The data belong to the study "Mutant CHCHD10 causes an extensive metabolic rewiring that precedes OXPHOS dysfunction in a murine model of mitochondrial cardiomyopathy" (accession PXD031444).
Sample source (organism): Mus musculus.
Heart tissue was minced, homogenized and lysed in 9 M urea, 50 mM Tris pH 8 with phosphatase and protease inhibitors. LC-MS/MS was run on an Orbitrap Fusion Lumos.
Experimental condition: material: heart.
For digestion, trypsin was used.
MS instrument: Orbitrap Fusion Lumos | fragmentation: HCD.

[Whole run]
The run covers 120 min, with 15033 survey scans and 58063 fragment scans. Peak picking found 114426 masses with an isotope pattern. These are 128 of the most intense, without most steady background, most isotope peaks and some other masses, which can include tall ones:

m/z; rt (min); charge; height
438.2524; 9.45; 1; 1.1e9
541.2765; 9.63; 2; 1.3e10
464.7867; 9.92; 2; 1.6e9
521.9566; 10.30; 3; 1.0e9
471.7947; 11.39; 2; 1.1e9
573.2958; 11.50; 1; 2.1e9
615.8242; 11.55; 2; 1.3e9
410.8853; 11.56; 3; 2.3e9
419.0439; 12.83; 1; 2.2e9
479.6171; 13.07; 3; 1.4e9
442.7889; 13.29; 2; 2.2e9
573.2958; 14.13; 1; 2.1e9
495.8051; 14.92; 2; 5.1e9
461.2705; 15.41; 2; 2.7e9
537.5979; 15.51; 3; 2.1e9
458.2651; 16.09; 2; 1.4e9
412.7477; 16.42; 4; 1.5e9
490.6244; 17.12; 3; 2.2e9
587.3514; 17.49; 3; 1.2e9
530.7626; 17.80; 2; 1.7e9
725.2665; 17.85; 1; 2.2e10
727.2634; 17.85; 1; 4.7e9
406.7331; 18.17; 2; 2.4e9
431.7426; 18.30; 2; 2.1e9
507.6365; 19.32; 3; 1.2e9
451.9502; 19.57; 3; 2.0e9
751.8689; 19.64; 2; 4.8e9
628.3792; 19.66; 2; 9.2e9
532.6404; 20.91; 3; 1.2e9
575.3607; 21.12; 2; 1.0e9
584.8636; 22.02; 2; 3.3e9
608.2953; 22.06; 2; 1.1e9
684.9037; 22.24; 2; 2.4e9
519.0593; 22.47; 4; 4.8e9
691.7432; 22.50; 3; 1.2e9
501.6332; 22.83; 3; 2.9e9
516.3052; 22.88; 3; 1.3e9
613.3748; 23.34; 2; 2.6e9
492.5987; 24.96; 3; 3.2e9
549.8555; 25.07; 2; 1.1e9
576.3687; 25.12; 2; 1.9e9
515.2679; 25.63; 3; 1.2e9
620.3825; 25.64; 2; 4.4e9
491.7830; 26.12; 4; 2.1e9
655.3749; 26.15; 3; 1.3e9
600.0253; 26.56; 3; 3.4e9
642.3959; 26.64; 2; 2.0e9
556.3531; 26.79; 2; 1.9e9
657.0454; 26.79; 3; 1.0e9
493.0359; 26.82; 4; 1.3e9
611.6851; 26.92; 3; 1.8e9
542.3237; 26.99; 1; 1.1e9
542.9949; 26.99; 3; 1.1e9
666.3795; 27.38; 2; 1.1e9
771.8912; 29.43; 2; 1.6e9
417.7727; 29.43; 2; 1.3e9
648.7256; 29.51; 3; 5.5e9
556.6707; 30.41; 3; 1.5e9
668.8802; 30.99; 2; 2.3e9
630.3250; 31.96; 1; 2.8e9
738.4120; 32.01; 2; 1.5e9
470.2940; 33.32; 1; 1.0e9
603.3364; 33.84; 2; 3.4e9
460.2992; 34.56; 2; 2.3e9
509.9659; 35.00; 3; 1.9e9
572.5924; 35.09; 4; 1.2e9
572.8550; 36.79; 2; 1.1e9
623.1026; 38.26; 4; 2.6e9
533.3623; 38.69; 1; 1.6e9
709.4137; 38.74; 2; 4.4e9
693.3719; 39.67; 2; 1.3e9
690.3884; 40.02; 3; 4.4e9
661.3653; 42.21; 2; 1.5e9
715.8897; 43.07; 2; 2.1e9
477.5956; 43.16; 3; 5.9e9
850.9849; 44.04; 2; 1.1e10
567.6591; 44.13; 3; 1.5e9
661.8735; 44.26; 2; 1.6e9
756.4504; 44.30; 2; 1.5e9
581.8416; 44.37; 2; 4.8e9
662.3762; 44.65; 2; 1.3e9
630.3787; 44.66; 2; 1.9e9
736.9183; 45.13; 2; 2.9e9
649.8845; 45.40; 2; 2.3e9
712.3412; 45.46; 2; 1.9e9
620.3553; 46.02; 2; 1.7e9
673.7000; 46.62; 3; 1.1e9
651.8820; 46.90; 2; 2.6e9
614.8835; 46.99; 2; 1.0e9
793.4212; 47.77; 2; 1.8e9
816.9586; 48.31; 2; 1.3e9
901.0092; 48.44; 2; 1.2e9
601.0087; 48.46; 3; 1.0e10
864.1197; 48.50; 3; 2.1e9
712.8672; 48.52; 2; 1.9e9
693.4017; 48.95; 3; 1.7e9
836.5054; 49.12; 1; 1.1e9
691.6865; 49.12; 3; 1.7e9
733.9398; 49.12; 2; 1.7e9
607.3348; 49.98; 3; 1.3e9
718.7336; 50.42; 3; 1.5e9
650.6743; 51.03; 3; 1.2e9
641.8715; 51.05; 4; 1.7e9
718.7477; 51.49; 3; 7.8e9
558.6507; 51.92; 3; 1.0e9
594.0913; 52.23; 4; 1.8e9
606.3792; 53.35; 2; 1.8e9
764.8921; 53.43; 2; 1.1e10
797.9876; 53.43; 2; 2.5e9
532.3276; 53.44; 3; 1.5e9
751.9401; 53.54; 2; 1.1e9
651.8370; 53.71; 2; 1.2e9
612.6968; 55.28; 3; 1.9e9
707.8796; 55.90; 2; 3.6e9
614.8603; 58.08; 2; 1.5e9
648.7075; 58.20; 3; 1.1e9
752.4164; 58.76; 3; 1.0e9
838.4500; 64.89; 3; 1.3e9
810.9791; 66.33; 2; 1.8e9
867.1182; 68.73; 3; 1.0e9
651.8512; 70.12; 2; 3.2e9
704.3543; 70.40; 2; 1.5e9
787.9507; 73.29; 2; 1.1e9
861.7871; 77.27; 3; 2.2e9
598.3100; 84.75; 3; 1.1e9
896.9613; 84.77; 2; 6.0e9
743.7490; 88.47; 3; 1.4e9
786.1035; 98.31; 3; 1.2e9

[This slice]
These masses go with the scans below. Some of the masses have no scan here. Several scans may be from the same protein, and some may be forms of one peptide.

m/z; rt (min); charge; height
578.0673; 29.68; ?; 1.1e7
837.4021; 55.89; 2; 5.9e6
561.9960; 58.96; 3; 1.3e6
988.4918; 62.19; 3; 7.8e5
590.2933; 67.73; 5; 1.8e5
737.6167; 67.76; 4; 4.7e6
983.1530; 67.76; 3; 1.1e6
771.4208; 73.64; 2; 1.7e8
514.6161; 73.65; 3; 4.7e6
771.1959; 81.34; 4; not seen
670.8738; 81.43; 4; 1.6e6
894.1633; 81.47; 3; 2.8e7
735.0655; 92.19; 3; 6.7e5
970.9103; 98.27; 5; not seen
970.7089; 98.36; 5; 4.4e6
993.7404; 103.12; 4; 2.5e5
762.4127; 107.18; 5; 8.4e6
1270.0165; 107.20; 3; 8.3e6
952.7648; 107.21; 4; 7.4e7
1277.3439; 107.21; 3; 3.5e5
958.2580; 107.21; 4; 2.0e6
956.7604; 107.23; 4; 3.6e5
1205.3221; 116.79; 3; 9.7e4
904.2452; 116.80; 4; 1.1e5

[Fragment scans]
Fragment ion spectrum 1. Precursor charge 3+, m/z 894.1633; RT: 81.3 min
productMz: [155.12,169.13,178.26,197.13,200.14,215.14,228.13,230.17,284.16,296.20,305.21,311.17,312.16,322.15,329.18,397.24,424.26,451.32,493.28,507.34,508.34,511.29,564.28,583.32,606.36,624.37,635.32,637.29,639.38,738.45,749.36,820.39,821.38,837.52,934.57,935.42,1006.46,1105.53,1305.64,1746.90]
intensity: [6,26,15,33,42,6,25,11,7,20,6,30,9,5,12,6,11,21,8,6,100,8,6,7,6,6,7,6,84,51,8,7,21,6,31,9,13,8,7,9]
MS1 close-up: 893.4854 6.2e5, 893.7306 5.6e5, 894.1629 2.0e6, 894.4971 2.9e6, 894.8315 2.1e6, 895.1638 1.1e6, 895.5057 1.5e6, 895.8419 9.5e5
Annotated peaks: y1 = 451.32 | y2 = 508.34 | y3 = 639.38 | y4 = 738.45 | y5 = 837.52 | y6 = 934.57 | b2 = 228.13 | b3 = 329.18 | b17 = 1746.90 | b3-18 = 311.17 | b3-17 = 312.16 | b4-18 = 424.26 | b5-18 = 511.29 | b6-18 = 624.37 | a2 = 200.14 | int. PV-28 = 169.13 | int. PV = 197.13 | int. IT = 215.14 | int. PVV = 296.20 | int. PSH = 322.15 | int. PSHLE = 564.28 | int. PSHLEA = 635.32 | cleaved tag = 305.21
Ranked matches:
#1 NITLSLVANPSHLEAADPVVMGK[TMTpro], probability 0.90
Source protein: 2-oxoglutarate dehydrogenase complex component E1 (Ogdh, Q60597)

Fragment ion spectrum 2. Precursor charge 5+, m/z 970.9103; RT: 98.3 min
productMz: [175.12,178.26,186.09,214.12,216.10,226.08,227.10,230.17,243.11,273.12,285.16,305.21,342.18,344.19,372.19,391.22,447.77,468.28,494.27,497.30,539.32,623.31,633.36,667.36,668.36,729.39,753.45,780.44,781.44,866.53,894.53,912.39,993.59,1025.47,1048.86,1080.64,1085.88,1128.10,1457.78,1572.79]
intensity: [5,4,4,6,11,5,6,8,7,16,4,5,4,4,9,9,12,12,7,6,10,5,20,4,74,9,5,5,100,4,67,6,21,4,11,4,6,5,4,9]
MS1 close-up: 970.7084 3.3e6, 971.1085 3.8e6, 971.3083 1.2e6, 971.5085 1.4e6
Annotated peaks: y1 = 175.12 | y4 = 494.27 | y5 = 623.31 | y7 = 912.39 | y8 = 1025.47 | y9 = 1457.78 | y9(2+) = 729.39 | y10 = 1572.79 | y13(2+) = 1128.10 | y20(3+) = 1048.86 | b1 = 468.28 | b2 = 539.32 | b3 = 668.36 | b4 = 781.44 | b5 = 894.53 | b6 = 993.59 | b7 = 1080.64 | a4 = 753.45 | a5 = 866.53 | int. QG = 186.09 | int. VN = 214.12 | int. SQ = 216.10 | int. PE = 227.10 | int. NQ = 243.11 | int. SQG = 273.12 | int. QGV = 285.16 | int. VNQ = 342.18 | int. VSQG = 372.19 | cleaved tag = 305.21
Ranked matches:
#1 [TMTpro]-YAELLVSQGVVNQPEYEEEISK[TMTpro]YDK[TMTpro]IC[Carbamidomethyl]EEAFTR at M+1, probability 0.95
Source protein: 2-oxoglutarate dehydrogenase complex component E1 (Ogdh, Q60597)

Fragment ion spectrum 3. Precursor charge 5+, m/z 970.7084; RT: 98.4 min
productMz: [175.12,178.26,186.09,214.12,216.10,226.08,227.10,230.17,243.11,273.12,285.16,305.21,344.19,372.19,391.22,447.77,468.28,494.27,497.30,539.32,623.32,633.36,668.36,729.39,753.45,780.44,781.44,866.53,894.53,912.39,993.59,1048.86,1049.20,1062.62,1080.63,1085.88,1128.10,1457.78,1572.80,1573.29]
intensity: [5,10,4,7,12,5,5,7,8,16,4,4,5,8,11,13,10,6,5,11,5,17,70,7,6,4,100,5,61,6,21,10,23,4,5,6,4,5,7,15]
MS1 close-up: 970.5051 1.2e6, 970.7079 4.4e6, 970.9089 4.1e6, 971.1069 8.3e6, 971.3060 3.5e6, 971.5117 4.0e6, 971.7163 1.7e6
Annotated peaks: y1 = 175.12 | y4 = 494.27 | y5 = 623.32 | y7 = 912.39 | y9 = 1457.78 | y9(2+) = 729.39 | y10 = 1572.80 | y13(2+) = 1128.10 | y20(3+) = 1048.86 | b1 = 468.28 | b2 = 539.32 | b3 = 668.36 | b4 = 781.44 | b5 = 894.53 | b6 = 993.59 | b7 = 1080.63 | b7-18 = 1062.62 | a4 = 753.45 | a5 = 866.53 | int. QG = 186.09 | int. VN = 214.12 | int. SQ = 216.10 | int. PE = 227.10 | int. NQ = 243.11 | int. SQG = 273.12 | int. QGV = 285.16 | int. VSQG = 372.19 | cleaved tag = 305.21 | y20(3+)+i = 1049.20
Ranked matches:
#1 [TMTpro]-YAELLVSQGVVNQPEYEEEISK[TMTpro]YDK[TMTpro]IC[Carbamidomethyl]EEAFTR, probability 0.90
Source protein: 2-oxoglutarate dehydrogenase complex component E1 (Ogdh, Q60597)

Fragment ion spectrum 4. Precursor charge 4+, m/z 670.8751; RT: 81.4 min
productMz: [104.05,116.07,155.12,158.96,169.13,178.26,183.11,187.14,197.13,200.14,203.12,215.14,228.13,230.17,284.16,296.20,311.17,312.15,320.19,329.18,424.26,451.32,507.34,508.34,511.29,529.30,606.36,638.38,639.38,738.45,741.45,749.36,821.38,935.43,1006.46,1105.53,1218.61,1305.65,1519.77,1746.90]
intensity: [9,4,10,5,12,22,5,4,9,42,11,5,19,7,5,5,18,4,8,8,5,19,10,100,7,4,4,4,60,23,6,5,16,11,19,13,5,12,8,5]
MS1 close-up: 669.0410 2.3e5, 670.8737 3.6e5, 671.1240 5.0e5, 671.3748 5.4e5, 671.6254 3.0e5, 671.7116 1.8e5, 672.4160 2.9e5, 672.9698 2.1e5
Same neutral mass as scan 1, at another charge and at about the same time. The peaks in common include scan 1's b2, b3, b17, y1, y2, y3 and y4.
Annotated peaks: y1 = 451.32 | y2 = 508.34 | y3 = 639.38 | y3(2+) = 320.19 | y4 = 738.45 | b2 = 228.13 | b3 = 329.18 | b5 = 529.30 | b7 = 741.45 | b17 = 1746.90 | b3-18 = 311.17 | b3-17 = 312.15 | b4-18 = 424.26 | b5-18 = 511.29 | a2 = 200.14 | int. PV-28 = 169.13 | int. IT-28 = 187.14 | int. PV = 197.13 | int. IT = 215.14 | int. PVV = 296.20 | M immonium = 104.05
Ranked matches:
#1 NITLSLVANPSHLEAADPVVMGK[TMTpro], probability 0.90
Source protein: 2-oxoglutarate dehydrogenase complex component E1 (Ogdh, Q60597)

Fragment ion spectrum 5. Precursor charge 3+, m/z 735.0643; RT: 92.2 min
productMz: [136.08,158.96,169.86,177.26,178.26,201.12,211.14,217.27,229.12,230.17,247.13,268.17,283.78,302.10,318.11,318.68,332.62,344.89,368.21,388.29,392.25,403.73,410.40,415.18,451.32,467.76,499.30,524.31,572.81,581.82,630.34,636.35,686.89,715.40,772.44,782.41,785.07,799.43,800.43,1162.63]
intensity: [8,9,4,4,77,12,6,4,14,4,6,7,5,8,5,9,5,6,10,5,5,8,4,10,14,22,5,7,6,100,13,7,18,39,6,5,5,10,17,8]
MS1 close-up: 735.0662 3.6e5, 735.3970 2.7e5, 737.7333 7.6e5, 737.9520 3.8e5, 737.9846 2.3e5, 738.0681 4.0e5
Annotated peaks: y2 = 247.13 | b2 = 499.30 | b3 = 636.35 | b3(2+) = 318.68 | b4(2+) = 368.21 | b5(2+) = 403.73 | b6(2+) = 467.76 | b7(2+) = 524.31 | b8 = 1162.63 | b8(2+) = 581.82 | b9(2+) = 630.34 | b10(2+) = 686.89 | b11(2+) = 715.40 | y2-18 = 229.12 | y4-18 = 415.18 | b8-18(2+) = 572.81 | int. PL = 211.14 | int. PLG = 268.17 | int. DAD = 302.10
Ranked matches:
#1 [TMTpro]-GHHVAQLDPLGILDADLD, probability 0.99
Source protein: 2-oxoglutarate dehydrogenase complex component E1 (Ogdh, Q60597)

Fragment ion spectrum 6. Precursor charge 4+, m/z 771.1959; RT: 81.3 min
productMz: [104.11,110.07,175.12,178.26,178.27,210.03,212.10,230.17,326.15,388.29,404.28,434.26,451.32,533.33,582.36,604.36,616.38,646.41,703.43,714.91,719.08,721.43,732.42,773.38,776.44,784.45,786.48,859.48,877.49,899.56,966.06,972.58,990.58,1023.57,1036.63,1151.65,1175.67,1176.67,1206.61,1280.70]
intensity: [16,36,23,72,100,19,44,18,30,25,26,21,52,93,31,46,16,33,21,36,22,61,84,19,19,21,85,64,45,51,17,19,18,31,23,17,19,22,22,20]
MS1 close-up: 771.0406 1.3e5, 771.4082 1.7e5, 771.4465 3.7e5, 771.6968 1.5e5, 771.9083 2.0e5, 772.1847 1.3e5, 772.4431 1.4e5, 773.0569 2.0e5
Annotated peaks: y1 = 175.12 | y5 = 616.38 | y7 = 786.48 | y8 = 899.56 | y9 = 1036.63 | y10 = 1151.65 | y11 = 1280.70 | y18(2+) = 1175.67 | b1 = 404.28 | b2 = 533.33 | b3 = 604.36 | b4 = 732.42 | b12(2+) = 966.06 | b13(2+) = 1023.57 | int. PN = 212.10 | H immonium = 110.07
Ranked matches:
#1 [TMTpro]-VEAQPNVDK[TMTpro]LVEDHLAVQSLIR, probability 0.99
Source protein: 2-oxoglutarate dehydrogenase complex component E1 (Ogdh, Q60597)

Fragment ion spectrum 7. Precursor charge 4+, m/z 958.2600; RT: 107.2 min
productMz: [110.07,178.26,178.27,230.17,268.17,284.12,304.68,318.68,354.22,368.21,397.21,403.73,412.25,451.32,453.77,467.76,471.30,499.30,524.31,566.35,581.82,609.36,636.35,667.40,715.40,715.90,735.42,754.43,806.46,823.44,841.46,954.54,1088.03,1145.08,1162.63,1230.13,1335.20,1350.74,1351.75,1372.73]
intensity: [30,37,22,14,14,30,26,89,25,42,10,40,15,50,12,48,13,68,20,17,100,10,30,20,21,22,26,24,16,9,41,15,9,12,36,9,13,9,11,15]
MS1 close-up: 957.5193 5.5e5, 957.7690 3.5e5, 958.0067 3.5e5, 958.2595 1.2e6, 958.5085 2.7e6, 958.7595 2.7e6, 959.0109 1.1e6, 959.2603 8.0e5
Against scan 5, the neutral mass is about 1626.84 Da heavier. Recurring here: that scan's b3(2+), b4(2+), b5(2+), b6(2+), b7(2+), b8, b8(2+) and b11(2+).
Annotated peaks: y1 = 451.32 | y2 = 566.35 | y3 = 667.40 | y4 = 754.43 | y5 = 841.46 | y6 = 954.54 | y10 = 1350.74 | y18(2+) = 1088.03 | b2 = 499.30 | b3 = 636.35 | b3(2+) = 318.68 | b4 = 735.42 | b4(2+) = 368.21 | b5 = 806.46 | b5(2+) = 403.73 | b6(2+) = 467.76 | b7(2+) = 524.31 | b8 = 1162.63 | b8(2+) = 581.82 | b11(2+) = 715.40 | a2 = 471.30 | int. PLG = 268.17 | int. PAD = 284.12 | int. PADI = 397.21 | int. PLGILD = 609.36 | H immonium = 110.07 | b11(2+)+i = 715.90 | y10+i = 1351.75
Ranked matches:
#1 [TMTpro]-GHHVAQLDPLGILDADLDSSVPADIISSTDK[TMTpro] with a sodium ion in place of a proton (+21.982 Da); the site is not settled, probability 0.90
Source protein: 2-oxoglutarate dehydrogenase complex component E1 (Ogdh, Q60597)

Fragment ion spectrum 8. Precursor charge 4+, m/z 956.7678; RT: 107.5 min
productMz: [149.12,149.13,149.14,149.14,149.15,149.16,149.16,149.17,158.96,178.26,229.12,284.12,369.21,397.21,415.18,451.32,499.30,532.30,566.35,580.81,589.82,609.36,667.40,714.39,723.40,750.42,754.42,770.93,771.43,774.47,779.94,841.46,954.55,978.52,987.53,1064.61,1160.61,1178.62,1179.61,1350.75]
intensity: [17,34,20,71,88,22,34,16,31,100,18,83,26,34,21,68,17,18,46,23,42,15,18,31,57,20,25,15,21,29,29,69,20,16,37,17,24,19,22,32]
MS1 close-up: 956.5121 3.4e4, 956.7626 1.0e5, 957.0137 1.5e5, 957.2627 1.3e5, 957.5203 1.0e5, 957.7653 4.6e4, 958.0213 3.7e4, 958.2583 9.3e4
Annotated peaks: y1 = 451.32 | y2 = 566.35 | y3 = 667.40 | y4 = 754.42 | y5 = 841.46 | y6 = 954.55 | y10 = 1350.75 | b2 = 499.30 | b7(2+) = 532.30 | b8 = 1178.62 | b8(2+) = 589.82 | b11(2+) = 723.40 | b12(2+) = 779.94 | b8-18 = 1160.61 | b8-18(2+) = 580.81 | b11-18(2+) = 714.39 | b12-18(2+) = 770.93 | b12-17(2+) = 771.43 | b16-17(2+) = 978.52 | b20-17(2+) = 1179.61 | int. LD = 229.12 | int. PAD = 284.12 | int. PADI = 397.21 | int. LDAD = 415.18 | int. PLGILD = 609.36
Ranked matches:
#1 [TMTpro]-GHH[Oxidation]VAQLDPLGILDADLDSSVPADIISSTDK[TMTpro], probability 0.35
#2 another sequence or form, probability 0.65
Source protein: 2-oxoglutarate dehydrogenase complex component E1 (Ogdh, Q60597), if the peptide is right

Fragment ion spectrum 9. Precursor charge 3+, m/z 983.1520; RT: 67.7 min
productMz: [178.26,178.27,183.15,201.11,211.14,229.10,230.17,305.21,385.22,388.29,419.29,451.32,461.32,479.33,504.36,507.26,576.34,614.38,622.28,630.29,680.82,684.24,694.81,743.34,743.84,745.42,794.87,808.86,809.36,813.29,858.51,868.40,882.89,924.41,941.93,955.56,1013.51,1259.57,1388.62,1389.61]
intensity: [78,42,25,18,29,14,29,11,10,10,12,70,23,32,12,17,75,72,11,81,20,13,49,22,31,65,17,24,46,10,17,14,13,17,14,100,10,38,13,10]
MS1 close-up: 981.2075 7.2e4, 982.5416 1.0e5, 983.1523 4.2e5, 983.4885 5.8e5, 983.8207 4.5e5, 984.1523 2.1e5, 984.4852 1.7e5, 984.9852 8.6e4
Annotated peaks: y1 = 451.32 | y2 = 614.38 | y3 = 745.42 | y4 = 858.51 | y5 = 955.56 | b1 = 461.32 | b2 = 576.34 | b6 = 1013.51 | b6(2+) = 507.26 | b8 = 1259.57 | b8(2+) = 630.29 | b9 = 1388.62 | b9(2+) = 694.81 | b10(2+) = 743.34 | b11(2+) = 808.86 | b13-17(2+) = 924.41 | int. PL-28 = 183.15 | int. PM-28 = 201.11 | int. PL = 211.14 | int. PM = 229.10 | cleaved tag = 305.21 | b10(2+)+i = 743.84 | b11(2+)+i = 809.36
Ranked matches:
#1 [TMTpro]-RN[Deamidated]GHNEMDEPMFTQPLMYK[TMTpro], probability 0.65
#2 [TMTpro]-RNGHN[Deamidated]EMDEPMFTQPLMYK[TMTpro], probability 0.30
Same sequence; the site is what is uncertain.
Source protein: 2-oxoglutarate dehydrogenase complex component E1 (Ogdh, Q60597)

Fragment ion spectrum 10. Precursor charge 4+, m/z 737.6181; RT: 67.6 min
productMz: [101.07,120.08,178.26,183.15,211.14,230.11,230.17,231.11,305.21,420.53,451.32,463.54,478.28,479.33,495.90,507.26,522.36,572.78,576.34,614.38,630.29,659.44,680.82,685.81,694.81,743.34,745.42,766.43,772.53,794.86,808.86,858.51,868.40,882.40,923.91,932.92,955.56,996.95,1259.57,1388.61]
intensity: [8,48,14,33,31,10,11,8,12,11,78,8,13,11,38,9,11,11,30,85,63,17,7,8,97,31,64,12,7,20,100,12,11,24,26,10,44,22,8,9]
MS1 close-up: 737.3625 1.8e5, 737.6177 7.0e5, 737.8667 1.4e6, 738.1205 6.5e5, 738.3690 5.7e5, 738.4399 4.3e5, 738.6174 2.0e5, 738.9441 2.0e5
Annotated peaks: y1 = 451.32 | y2 = 614.38 | y3 = 745.42 | y4 = 858.51 | y5 = 955.56 | y5(2+) = 478.28 | b2 = 576.34 | b6(2+) = 507.26 | b7(2+) = 572.78 | b8 = 1259.57 | b8(2+) = 630.29 | b8(3+) = 420.53 | b9 = 1388.61 | b9(2+) = 694.81 | b9(3+) = 463.54 | b10(2+) = 743.34 | b10(3+) = 495.90 | b11(2+) = 808.86 | b12(2+) = 882.40 | b13(2+) = 932.92 | b14(2+) = 996.95 | b9-18(2+) = 685.81 | b13-18(2+) = 923.91 | int. PL-28 = 183.15 | int. PL = 211.14 | int. TQ = 230.11 | Q immonium = 101.07 | F immonium = 120.08 | cleaved tag = 305.21
Ranked matches:
#1 [TMTpro]-RN[Deamidated]GHNEMDEPMFTQPLMYK[TMTpro], probability 0.95
Source protein: 2-oxoglutarate dehydrogenase complex component E1 (Ogdh, Q60597)

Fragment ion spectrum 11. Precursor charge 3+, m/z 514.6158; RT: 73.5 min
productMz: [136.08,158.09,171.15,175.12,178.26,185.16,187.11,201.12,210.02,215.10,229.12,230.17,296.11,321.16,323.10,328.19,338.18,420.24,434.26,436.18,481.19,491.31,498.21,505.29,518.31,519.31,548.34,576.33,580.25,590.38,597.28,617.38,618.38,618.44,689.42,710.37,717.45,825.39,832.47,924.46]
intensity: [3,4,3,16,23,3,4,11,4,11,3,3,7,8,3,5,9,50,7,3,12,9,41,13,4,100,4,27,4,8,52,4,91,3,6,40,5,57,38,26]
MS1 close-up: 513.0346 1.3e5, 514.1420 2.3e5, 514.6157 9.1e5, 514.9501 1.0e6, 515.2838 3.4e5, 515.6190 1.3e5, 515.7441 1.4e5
Annotated peaks: y1 = 175.12 | y2 = 338.18 | y3 = 498.21 | y4 = 597.28 | y5 = 710.37 | y6 = 825.39 | y7 = 924.46 | b1 = 420.24 | b2 = 519.31 | b3 = 618.38 | b4 = 717.45 | b5 = 832.47 | y1-17 = 158.09 | y2-17 = 321.16 | y3-17 = 481.19 | y4-17 = 580.25 | a2 = 491.31 | a3 = 590.38 | int. VD-28 = 187.11 | int. DL-28 = 201.12 | int. VD = 215.10 | int. DL = 229.12 | int. VDL = 328.19 | Y immonium = 136.08
Ranked matches:
#1 [TMTpro]-DVVVDLVC[Carbamidomethyl]YR, probability 0.99
Source protein: 2-oxoglutarate dehydrogenase complex component E1 (Ogdh, Q60597)

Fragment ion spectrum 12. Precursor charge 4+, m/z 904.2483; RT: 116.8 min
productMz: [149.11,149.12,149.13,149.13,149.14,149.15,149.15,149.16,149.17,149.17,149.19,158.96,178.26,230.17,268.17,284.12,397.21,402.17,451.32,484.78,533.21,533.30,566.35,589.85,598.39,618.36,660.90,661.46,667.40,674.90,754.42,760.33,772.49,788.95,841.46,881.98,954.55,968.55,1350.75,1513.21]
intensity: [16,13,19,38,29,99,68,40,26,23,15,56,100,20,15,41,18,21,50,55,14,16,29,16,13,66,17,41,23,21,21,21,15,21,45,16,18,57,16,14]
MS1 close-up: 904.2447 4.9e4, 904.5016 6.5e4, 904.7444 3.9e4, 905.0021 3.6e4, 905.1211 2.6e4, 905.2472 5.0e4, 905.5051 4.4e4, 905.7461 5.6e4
Compared with scan 7, this peptide measures about 216.05 Da lighter. The peaks in common include that scan's y1, y2, y3, y4, y5, y6 and y10.
Annotated peaks: y1 = 451.32 | y2 = 566.35 | y3 = 667.40 | y4 = 754.42 | y5 = 841.46 | y6 = 954.55 | y10 = 1350.75 | b6 = 968.55 | b6(2+) = 484.78 | b7(2+) = 533.30 | b8(2+) = 589.85 | b9(2+) = 618.36 | b10(2+) = 674.90 | b12(2+) = 788.95 | b14(2+) = 881.98 | int. PLG = 268.17 | int. PAD = 284.12 | int. PADI = 397.21
Ranked matches:
#1 [TMTpro]-HVAQLDPLGILDADLDSSVPADIISSTDK[TMTpro], probability 0.90
Source protein: 2-oxoglutarate dehydrogenase complex component E1 (Ogdh, Q60597)

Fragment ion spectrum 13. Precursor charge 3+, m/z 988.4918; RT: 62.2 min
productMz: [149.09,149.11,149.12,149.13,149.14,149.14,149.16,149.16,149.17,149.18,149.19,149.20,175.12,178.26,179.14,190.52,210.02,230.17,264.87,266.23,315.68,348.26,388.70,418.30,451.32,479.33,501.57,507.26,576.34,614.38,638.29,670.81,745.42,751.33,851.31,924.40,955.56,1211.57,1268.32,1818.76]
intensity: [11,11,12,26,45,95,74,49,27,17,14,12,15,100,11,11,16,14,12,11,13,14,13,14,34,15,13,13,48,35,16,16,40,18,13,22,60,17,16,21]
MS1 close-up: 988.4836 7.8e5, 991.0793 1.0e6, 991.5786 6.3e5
Compared with scan 10, the neutral mass is about 16.01 Da heavier. Shared peaks include that scan's b2, b6(2+), y1, y2, y3 and y5. Shifted by that mass, divided by the ion's charge: scan 10's b8(2+) to 638.29, b10(2+) to 751.33.
Annotated peaks: y1 = 451.32 | y2 = 614.38 | y3 = 745.42 | y5 = 955.56 | b2 = 576.34 | b6(2+) = 507.26 | b8(2+) = 638.29 | b10(2+) = 751.33 | b8-64 = 1211.57
Ranked matches:
#1 [TMTpro]-RN[Deamidated]GHNEM[Oxidation]DEPMFTQPLMYK[TMTpro], probability 0.80
#2 another sequence or form, probability 0.20
Source protein: 2-oxoglutarate dehydrogenase complex component E1 (Ogdh, Q60597), if the peptide is right

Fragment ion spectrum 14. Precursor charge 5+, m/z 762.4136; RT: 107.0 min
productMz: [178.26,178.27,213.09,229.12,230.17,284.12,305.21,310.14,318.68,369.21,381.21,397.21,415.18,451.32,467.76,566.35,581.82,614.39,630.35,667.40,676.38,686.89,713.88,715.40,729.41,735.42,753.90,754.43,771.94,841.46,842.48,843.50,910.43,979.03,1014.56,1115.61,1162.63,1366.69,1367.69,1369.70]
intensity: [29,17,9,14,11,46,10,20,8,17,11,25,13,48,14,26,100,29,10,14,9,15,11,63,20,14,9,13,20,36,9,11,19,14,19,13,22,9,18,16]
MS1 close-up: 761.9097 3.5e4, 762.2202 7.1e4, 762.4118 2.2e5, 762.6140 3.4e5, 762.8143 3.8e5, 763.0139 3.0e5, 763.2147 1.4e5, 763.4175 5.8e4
Against scan 7, this peptide measures about 21.98 Da lighter. The peaks in common include that scan's b8, b8(2+), b11(2+), y1, y2, y3, y4 and y5.
Annotated peaks: y1 = 451.32 | y2 = 566.35 | y3 = 667.40 | y4 = 754.43 | y5 = 841.46 | b3(2+) = 318.68 | b4 = 735.42 | b6(2+) = 467.76 | b8 = 1162.63 | b8(2+) = 581.82 | b9(2+) = 630.35 | b10(2+) = 686.89 | b11(2+) = 715.40 | b12(2+) = 771.94 | b16(2+) = 979.03 | int. DP = 213.09 | int. LD = 229.12 | int. PAD = 284.12 | int. PADI = 397.21 | int. LDAD = 415.18 | cleaved tag = 305.21
Ranked matches:
#1 [TMTpro]-GHHVAQLDPLGILDADLDSSVPADIISSTDK[TMTpro], probability 0.90
Source protein: 2-oxoglutarate dehydrogenase complex component E1 (Ogdh, Q60597)

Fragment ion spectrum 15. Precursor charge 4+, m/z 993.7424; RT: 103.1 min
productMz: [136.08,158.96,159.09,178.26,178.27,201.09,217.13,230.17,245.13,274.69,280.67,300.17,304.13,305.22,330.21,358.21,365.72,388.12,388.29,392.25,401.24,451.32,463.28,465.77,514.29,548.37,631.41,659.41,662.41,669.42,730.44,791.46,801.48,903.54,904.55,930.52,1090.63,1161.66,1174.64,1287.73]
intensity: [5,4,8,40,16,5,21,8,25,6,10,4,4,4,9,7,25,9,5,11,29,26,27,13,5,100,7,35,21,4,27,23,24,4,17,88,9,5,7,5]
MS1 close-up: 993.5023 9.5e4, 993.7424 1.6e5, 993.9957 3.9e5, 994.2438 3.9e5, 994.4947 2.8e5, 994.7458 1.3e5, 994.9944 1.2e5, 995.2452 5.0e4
Annotated peaks: y1 = 451.32 | y2 = 548.37 | y2(2+) = 274.69 | y3 = 662.41 | y4 = 791.46 | y5 = 904.55 | y6 = 1090.63 | y7 = 1161.66 | b1 = 392.25 | b2 = 463.28 | b4 = 659.41 | b5 = 730.44 | b6 = 801.48 | b7 = 930.52 | b9 = 1174.64 | b10 = 1287.73 | a4 = 631.41 | int. AE = 201.09 | int. PF-28 = 217.13 | int. PF = 245.13 | int. WL = 300.17 | int. PFL = 358.21 | Y immonium = 136.08 | W immonium = 159.09 | cleaved tag = 305.22
Ranked matches:
#1 [TMTpro]-SAPVAAEPFLSGTSSNYVEEM[Oxidation]YC[Carbamidomethyl]AWLENPK[TMTpro], probability 0.99
Source protein: 2-oxoglutarate dehydrogenase complex component E1 (Ogdh, Q60597)

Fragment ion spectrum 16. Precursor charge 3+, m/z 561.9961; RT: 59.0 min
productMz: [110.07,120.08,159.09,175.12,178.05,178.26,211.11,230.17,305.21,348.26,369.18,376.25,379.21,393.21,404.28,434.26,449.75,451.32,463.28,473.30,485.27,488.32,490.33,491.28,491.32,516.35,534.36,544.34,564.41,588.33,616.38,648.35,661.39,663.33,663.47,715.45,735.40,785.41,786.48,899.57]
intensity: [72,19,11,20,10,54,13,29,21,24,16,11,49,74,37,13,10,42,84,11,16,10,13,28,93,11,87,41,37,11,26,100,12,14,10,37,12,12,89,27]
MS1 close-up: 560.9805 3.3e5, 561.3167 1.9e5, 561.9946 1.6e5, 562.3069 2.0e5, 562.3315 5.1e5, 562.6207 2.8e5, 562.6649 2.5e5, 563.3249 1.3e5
Against scan 6, this peptide measures about 1397.79 Da lighter. Recurring here: that scan's b1, y1, y5, y7 and y8.
Annotated peaks: y1 = 175.12 | y4 = 488.32 | y5 = 616.38 | y6 = 715.45 | y7 = 786.48 | y8 = 899.57 | b1 = 404.28 | b3 = 648.35 | b4 = 785.41 | b4(2+) = 393.21 | b5(2+) = 449.75 | b6(2+) = 485.27 | H immonium = 110.07 | cleaved tag = 305.21
Ranked matches:
#1 [TMTpro]-VEDHLAVQSLIR, probability 0.99
Source protein: 2-oxoglutarate dehydrogenase complex component E1 (Ogdh, Q60597)

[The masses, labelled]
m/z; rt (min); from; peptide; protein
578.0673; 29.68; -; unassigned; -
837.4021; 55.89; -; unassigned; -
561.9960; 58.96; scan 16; [TMTpro]-VEDHLAVQSLIR; Ogdh
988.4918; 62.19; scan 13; [TMTpro]-RN[Deamidated]GHNEM[Oxidation]DEPMFTQPLMYK[TMTpro] (uncertain); Ogdh, if the peptide is right
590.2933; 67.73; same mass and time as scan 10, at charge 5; [TMTpro]-RN[Deamidated]GHNEMDEPMFTQPLMYK[TMTpro]; Ogdh
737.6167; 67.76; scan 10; [TMTpro]-RN[Deamidated]GHNEMDEPMFTQPLMYK[TMTpro]; Ogdh
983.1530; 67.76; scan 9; [TMTpro]-RN[Deamidated]GHNEMDEPMFTQPLMYK[TMTpro] (site uncertain); Ogdh
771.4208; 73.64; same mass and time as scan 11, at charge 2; [TMTpro]-DVVVDLVC[Carbamidomethyl]YR; Ogdh
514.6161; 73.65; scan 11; [TMTpro]-DVVVDLVC[Carbamidomethyl]YR; Ogdh
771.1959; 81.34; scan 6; [TMTpro]-VEAQPNVDK[TMTpro]LVEDHLAVQSLIR; Ogdh
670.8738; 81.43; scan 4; NITLSLVANPSHLEAADPVVMGK[TMTpro]; Ogdh
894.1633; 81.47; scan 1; NITLSLVANPSHLEAADPVVMGK[TMTpro]; Ogdh
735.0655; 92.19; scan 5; [TMTpro]-GHHVAQLDPLGILDADLD; Ogdh
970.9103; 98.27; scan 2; [TMTpro]-YAELLVSQGVVNQPEYEEEISK[TMTpro]YDK[TMTpro]IC[Carbamidomethyl]EEAFTR at M+1; Ogdh
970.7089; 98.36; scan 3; [TMTpro]-YAELLVSQGVVNQPEYEEEISK[TMTpro]YDK[TMTpro]IC[Carbamidomethyl]EEAFTR; Ogdh
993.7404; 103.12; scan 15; [TMTpro]-SAPVAAEPFLSGTSSNYVEEM[Oxidation]YC[Carbamidomethyl]AWLENPK[TMTpro]; Ogdh
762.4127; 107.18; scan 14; [TMTpro]-GHHVAQLDPLGILDADLDSSVPADIISSTDK[TMTpro]; Ogdh
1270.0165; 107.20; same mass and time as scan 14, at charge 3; [TMTpro]-GHHVAQLDPLGILDADLDSSVPADIISSTDK[TMTpro]; Ogdh
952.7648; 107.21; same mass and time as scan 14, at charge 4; [TMTpro]-GHHVAQLDPLGILDADLDSSVPADIISSTDK[TMTpro]; Ogdh
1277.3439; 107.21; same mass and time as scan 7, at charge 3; [TMTpro]-GHHVAQLDPLGILDADLDSSVPADIISSTDK[TMTpro] with a sodium ion in place of a proton (+21.982 Da) (unlocalised); Ogdh
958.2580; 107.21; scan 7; [TMTpro]-GHHVAQLDPLGILDADLDSSVPADIISSTDK[TMTpro], carrying a sodium ion in place of a proton (+21.982 Da) at an undetermined site; Ogdh
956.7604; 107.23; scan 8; [TMTpro]-GHH[Oxidation]VAQLDPLGILDADLDSSVPADIISSTDK[TMTpro] (only a guess); Ogdh, if the peptide is right
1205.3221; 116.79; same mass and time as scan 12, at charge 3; [TMTpro]-HVAQLDPLGILDADLDSSVPADIISSTDK[TMTpro]; Ogdh
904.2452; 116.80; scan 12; [TMTpro]-HVAQLDPLGILDADLDSSVPADIISSTDK[TMTpro]; Ogdh

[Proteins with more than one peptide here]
- Scans 1, 2, 3, 4, 5, 6, 7, 9, 10, 11, 12, 14, 15 and 16: 10 peptides of 2-oxoglutarate dehydrogenase complex component E1 (Ogdh, Q60597). These scans cover residues 41-70, 114-135, 141-171, 365-387, 500-528 and 540-572 of its 1023 residues. Scans 8 and 13 may belong here too.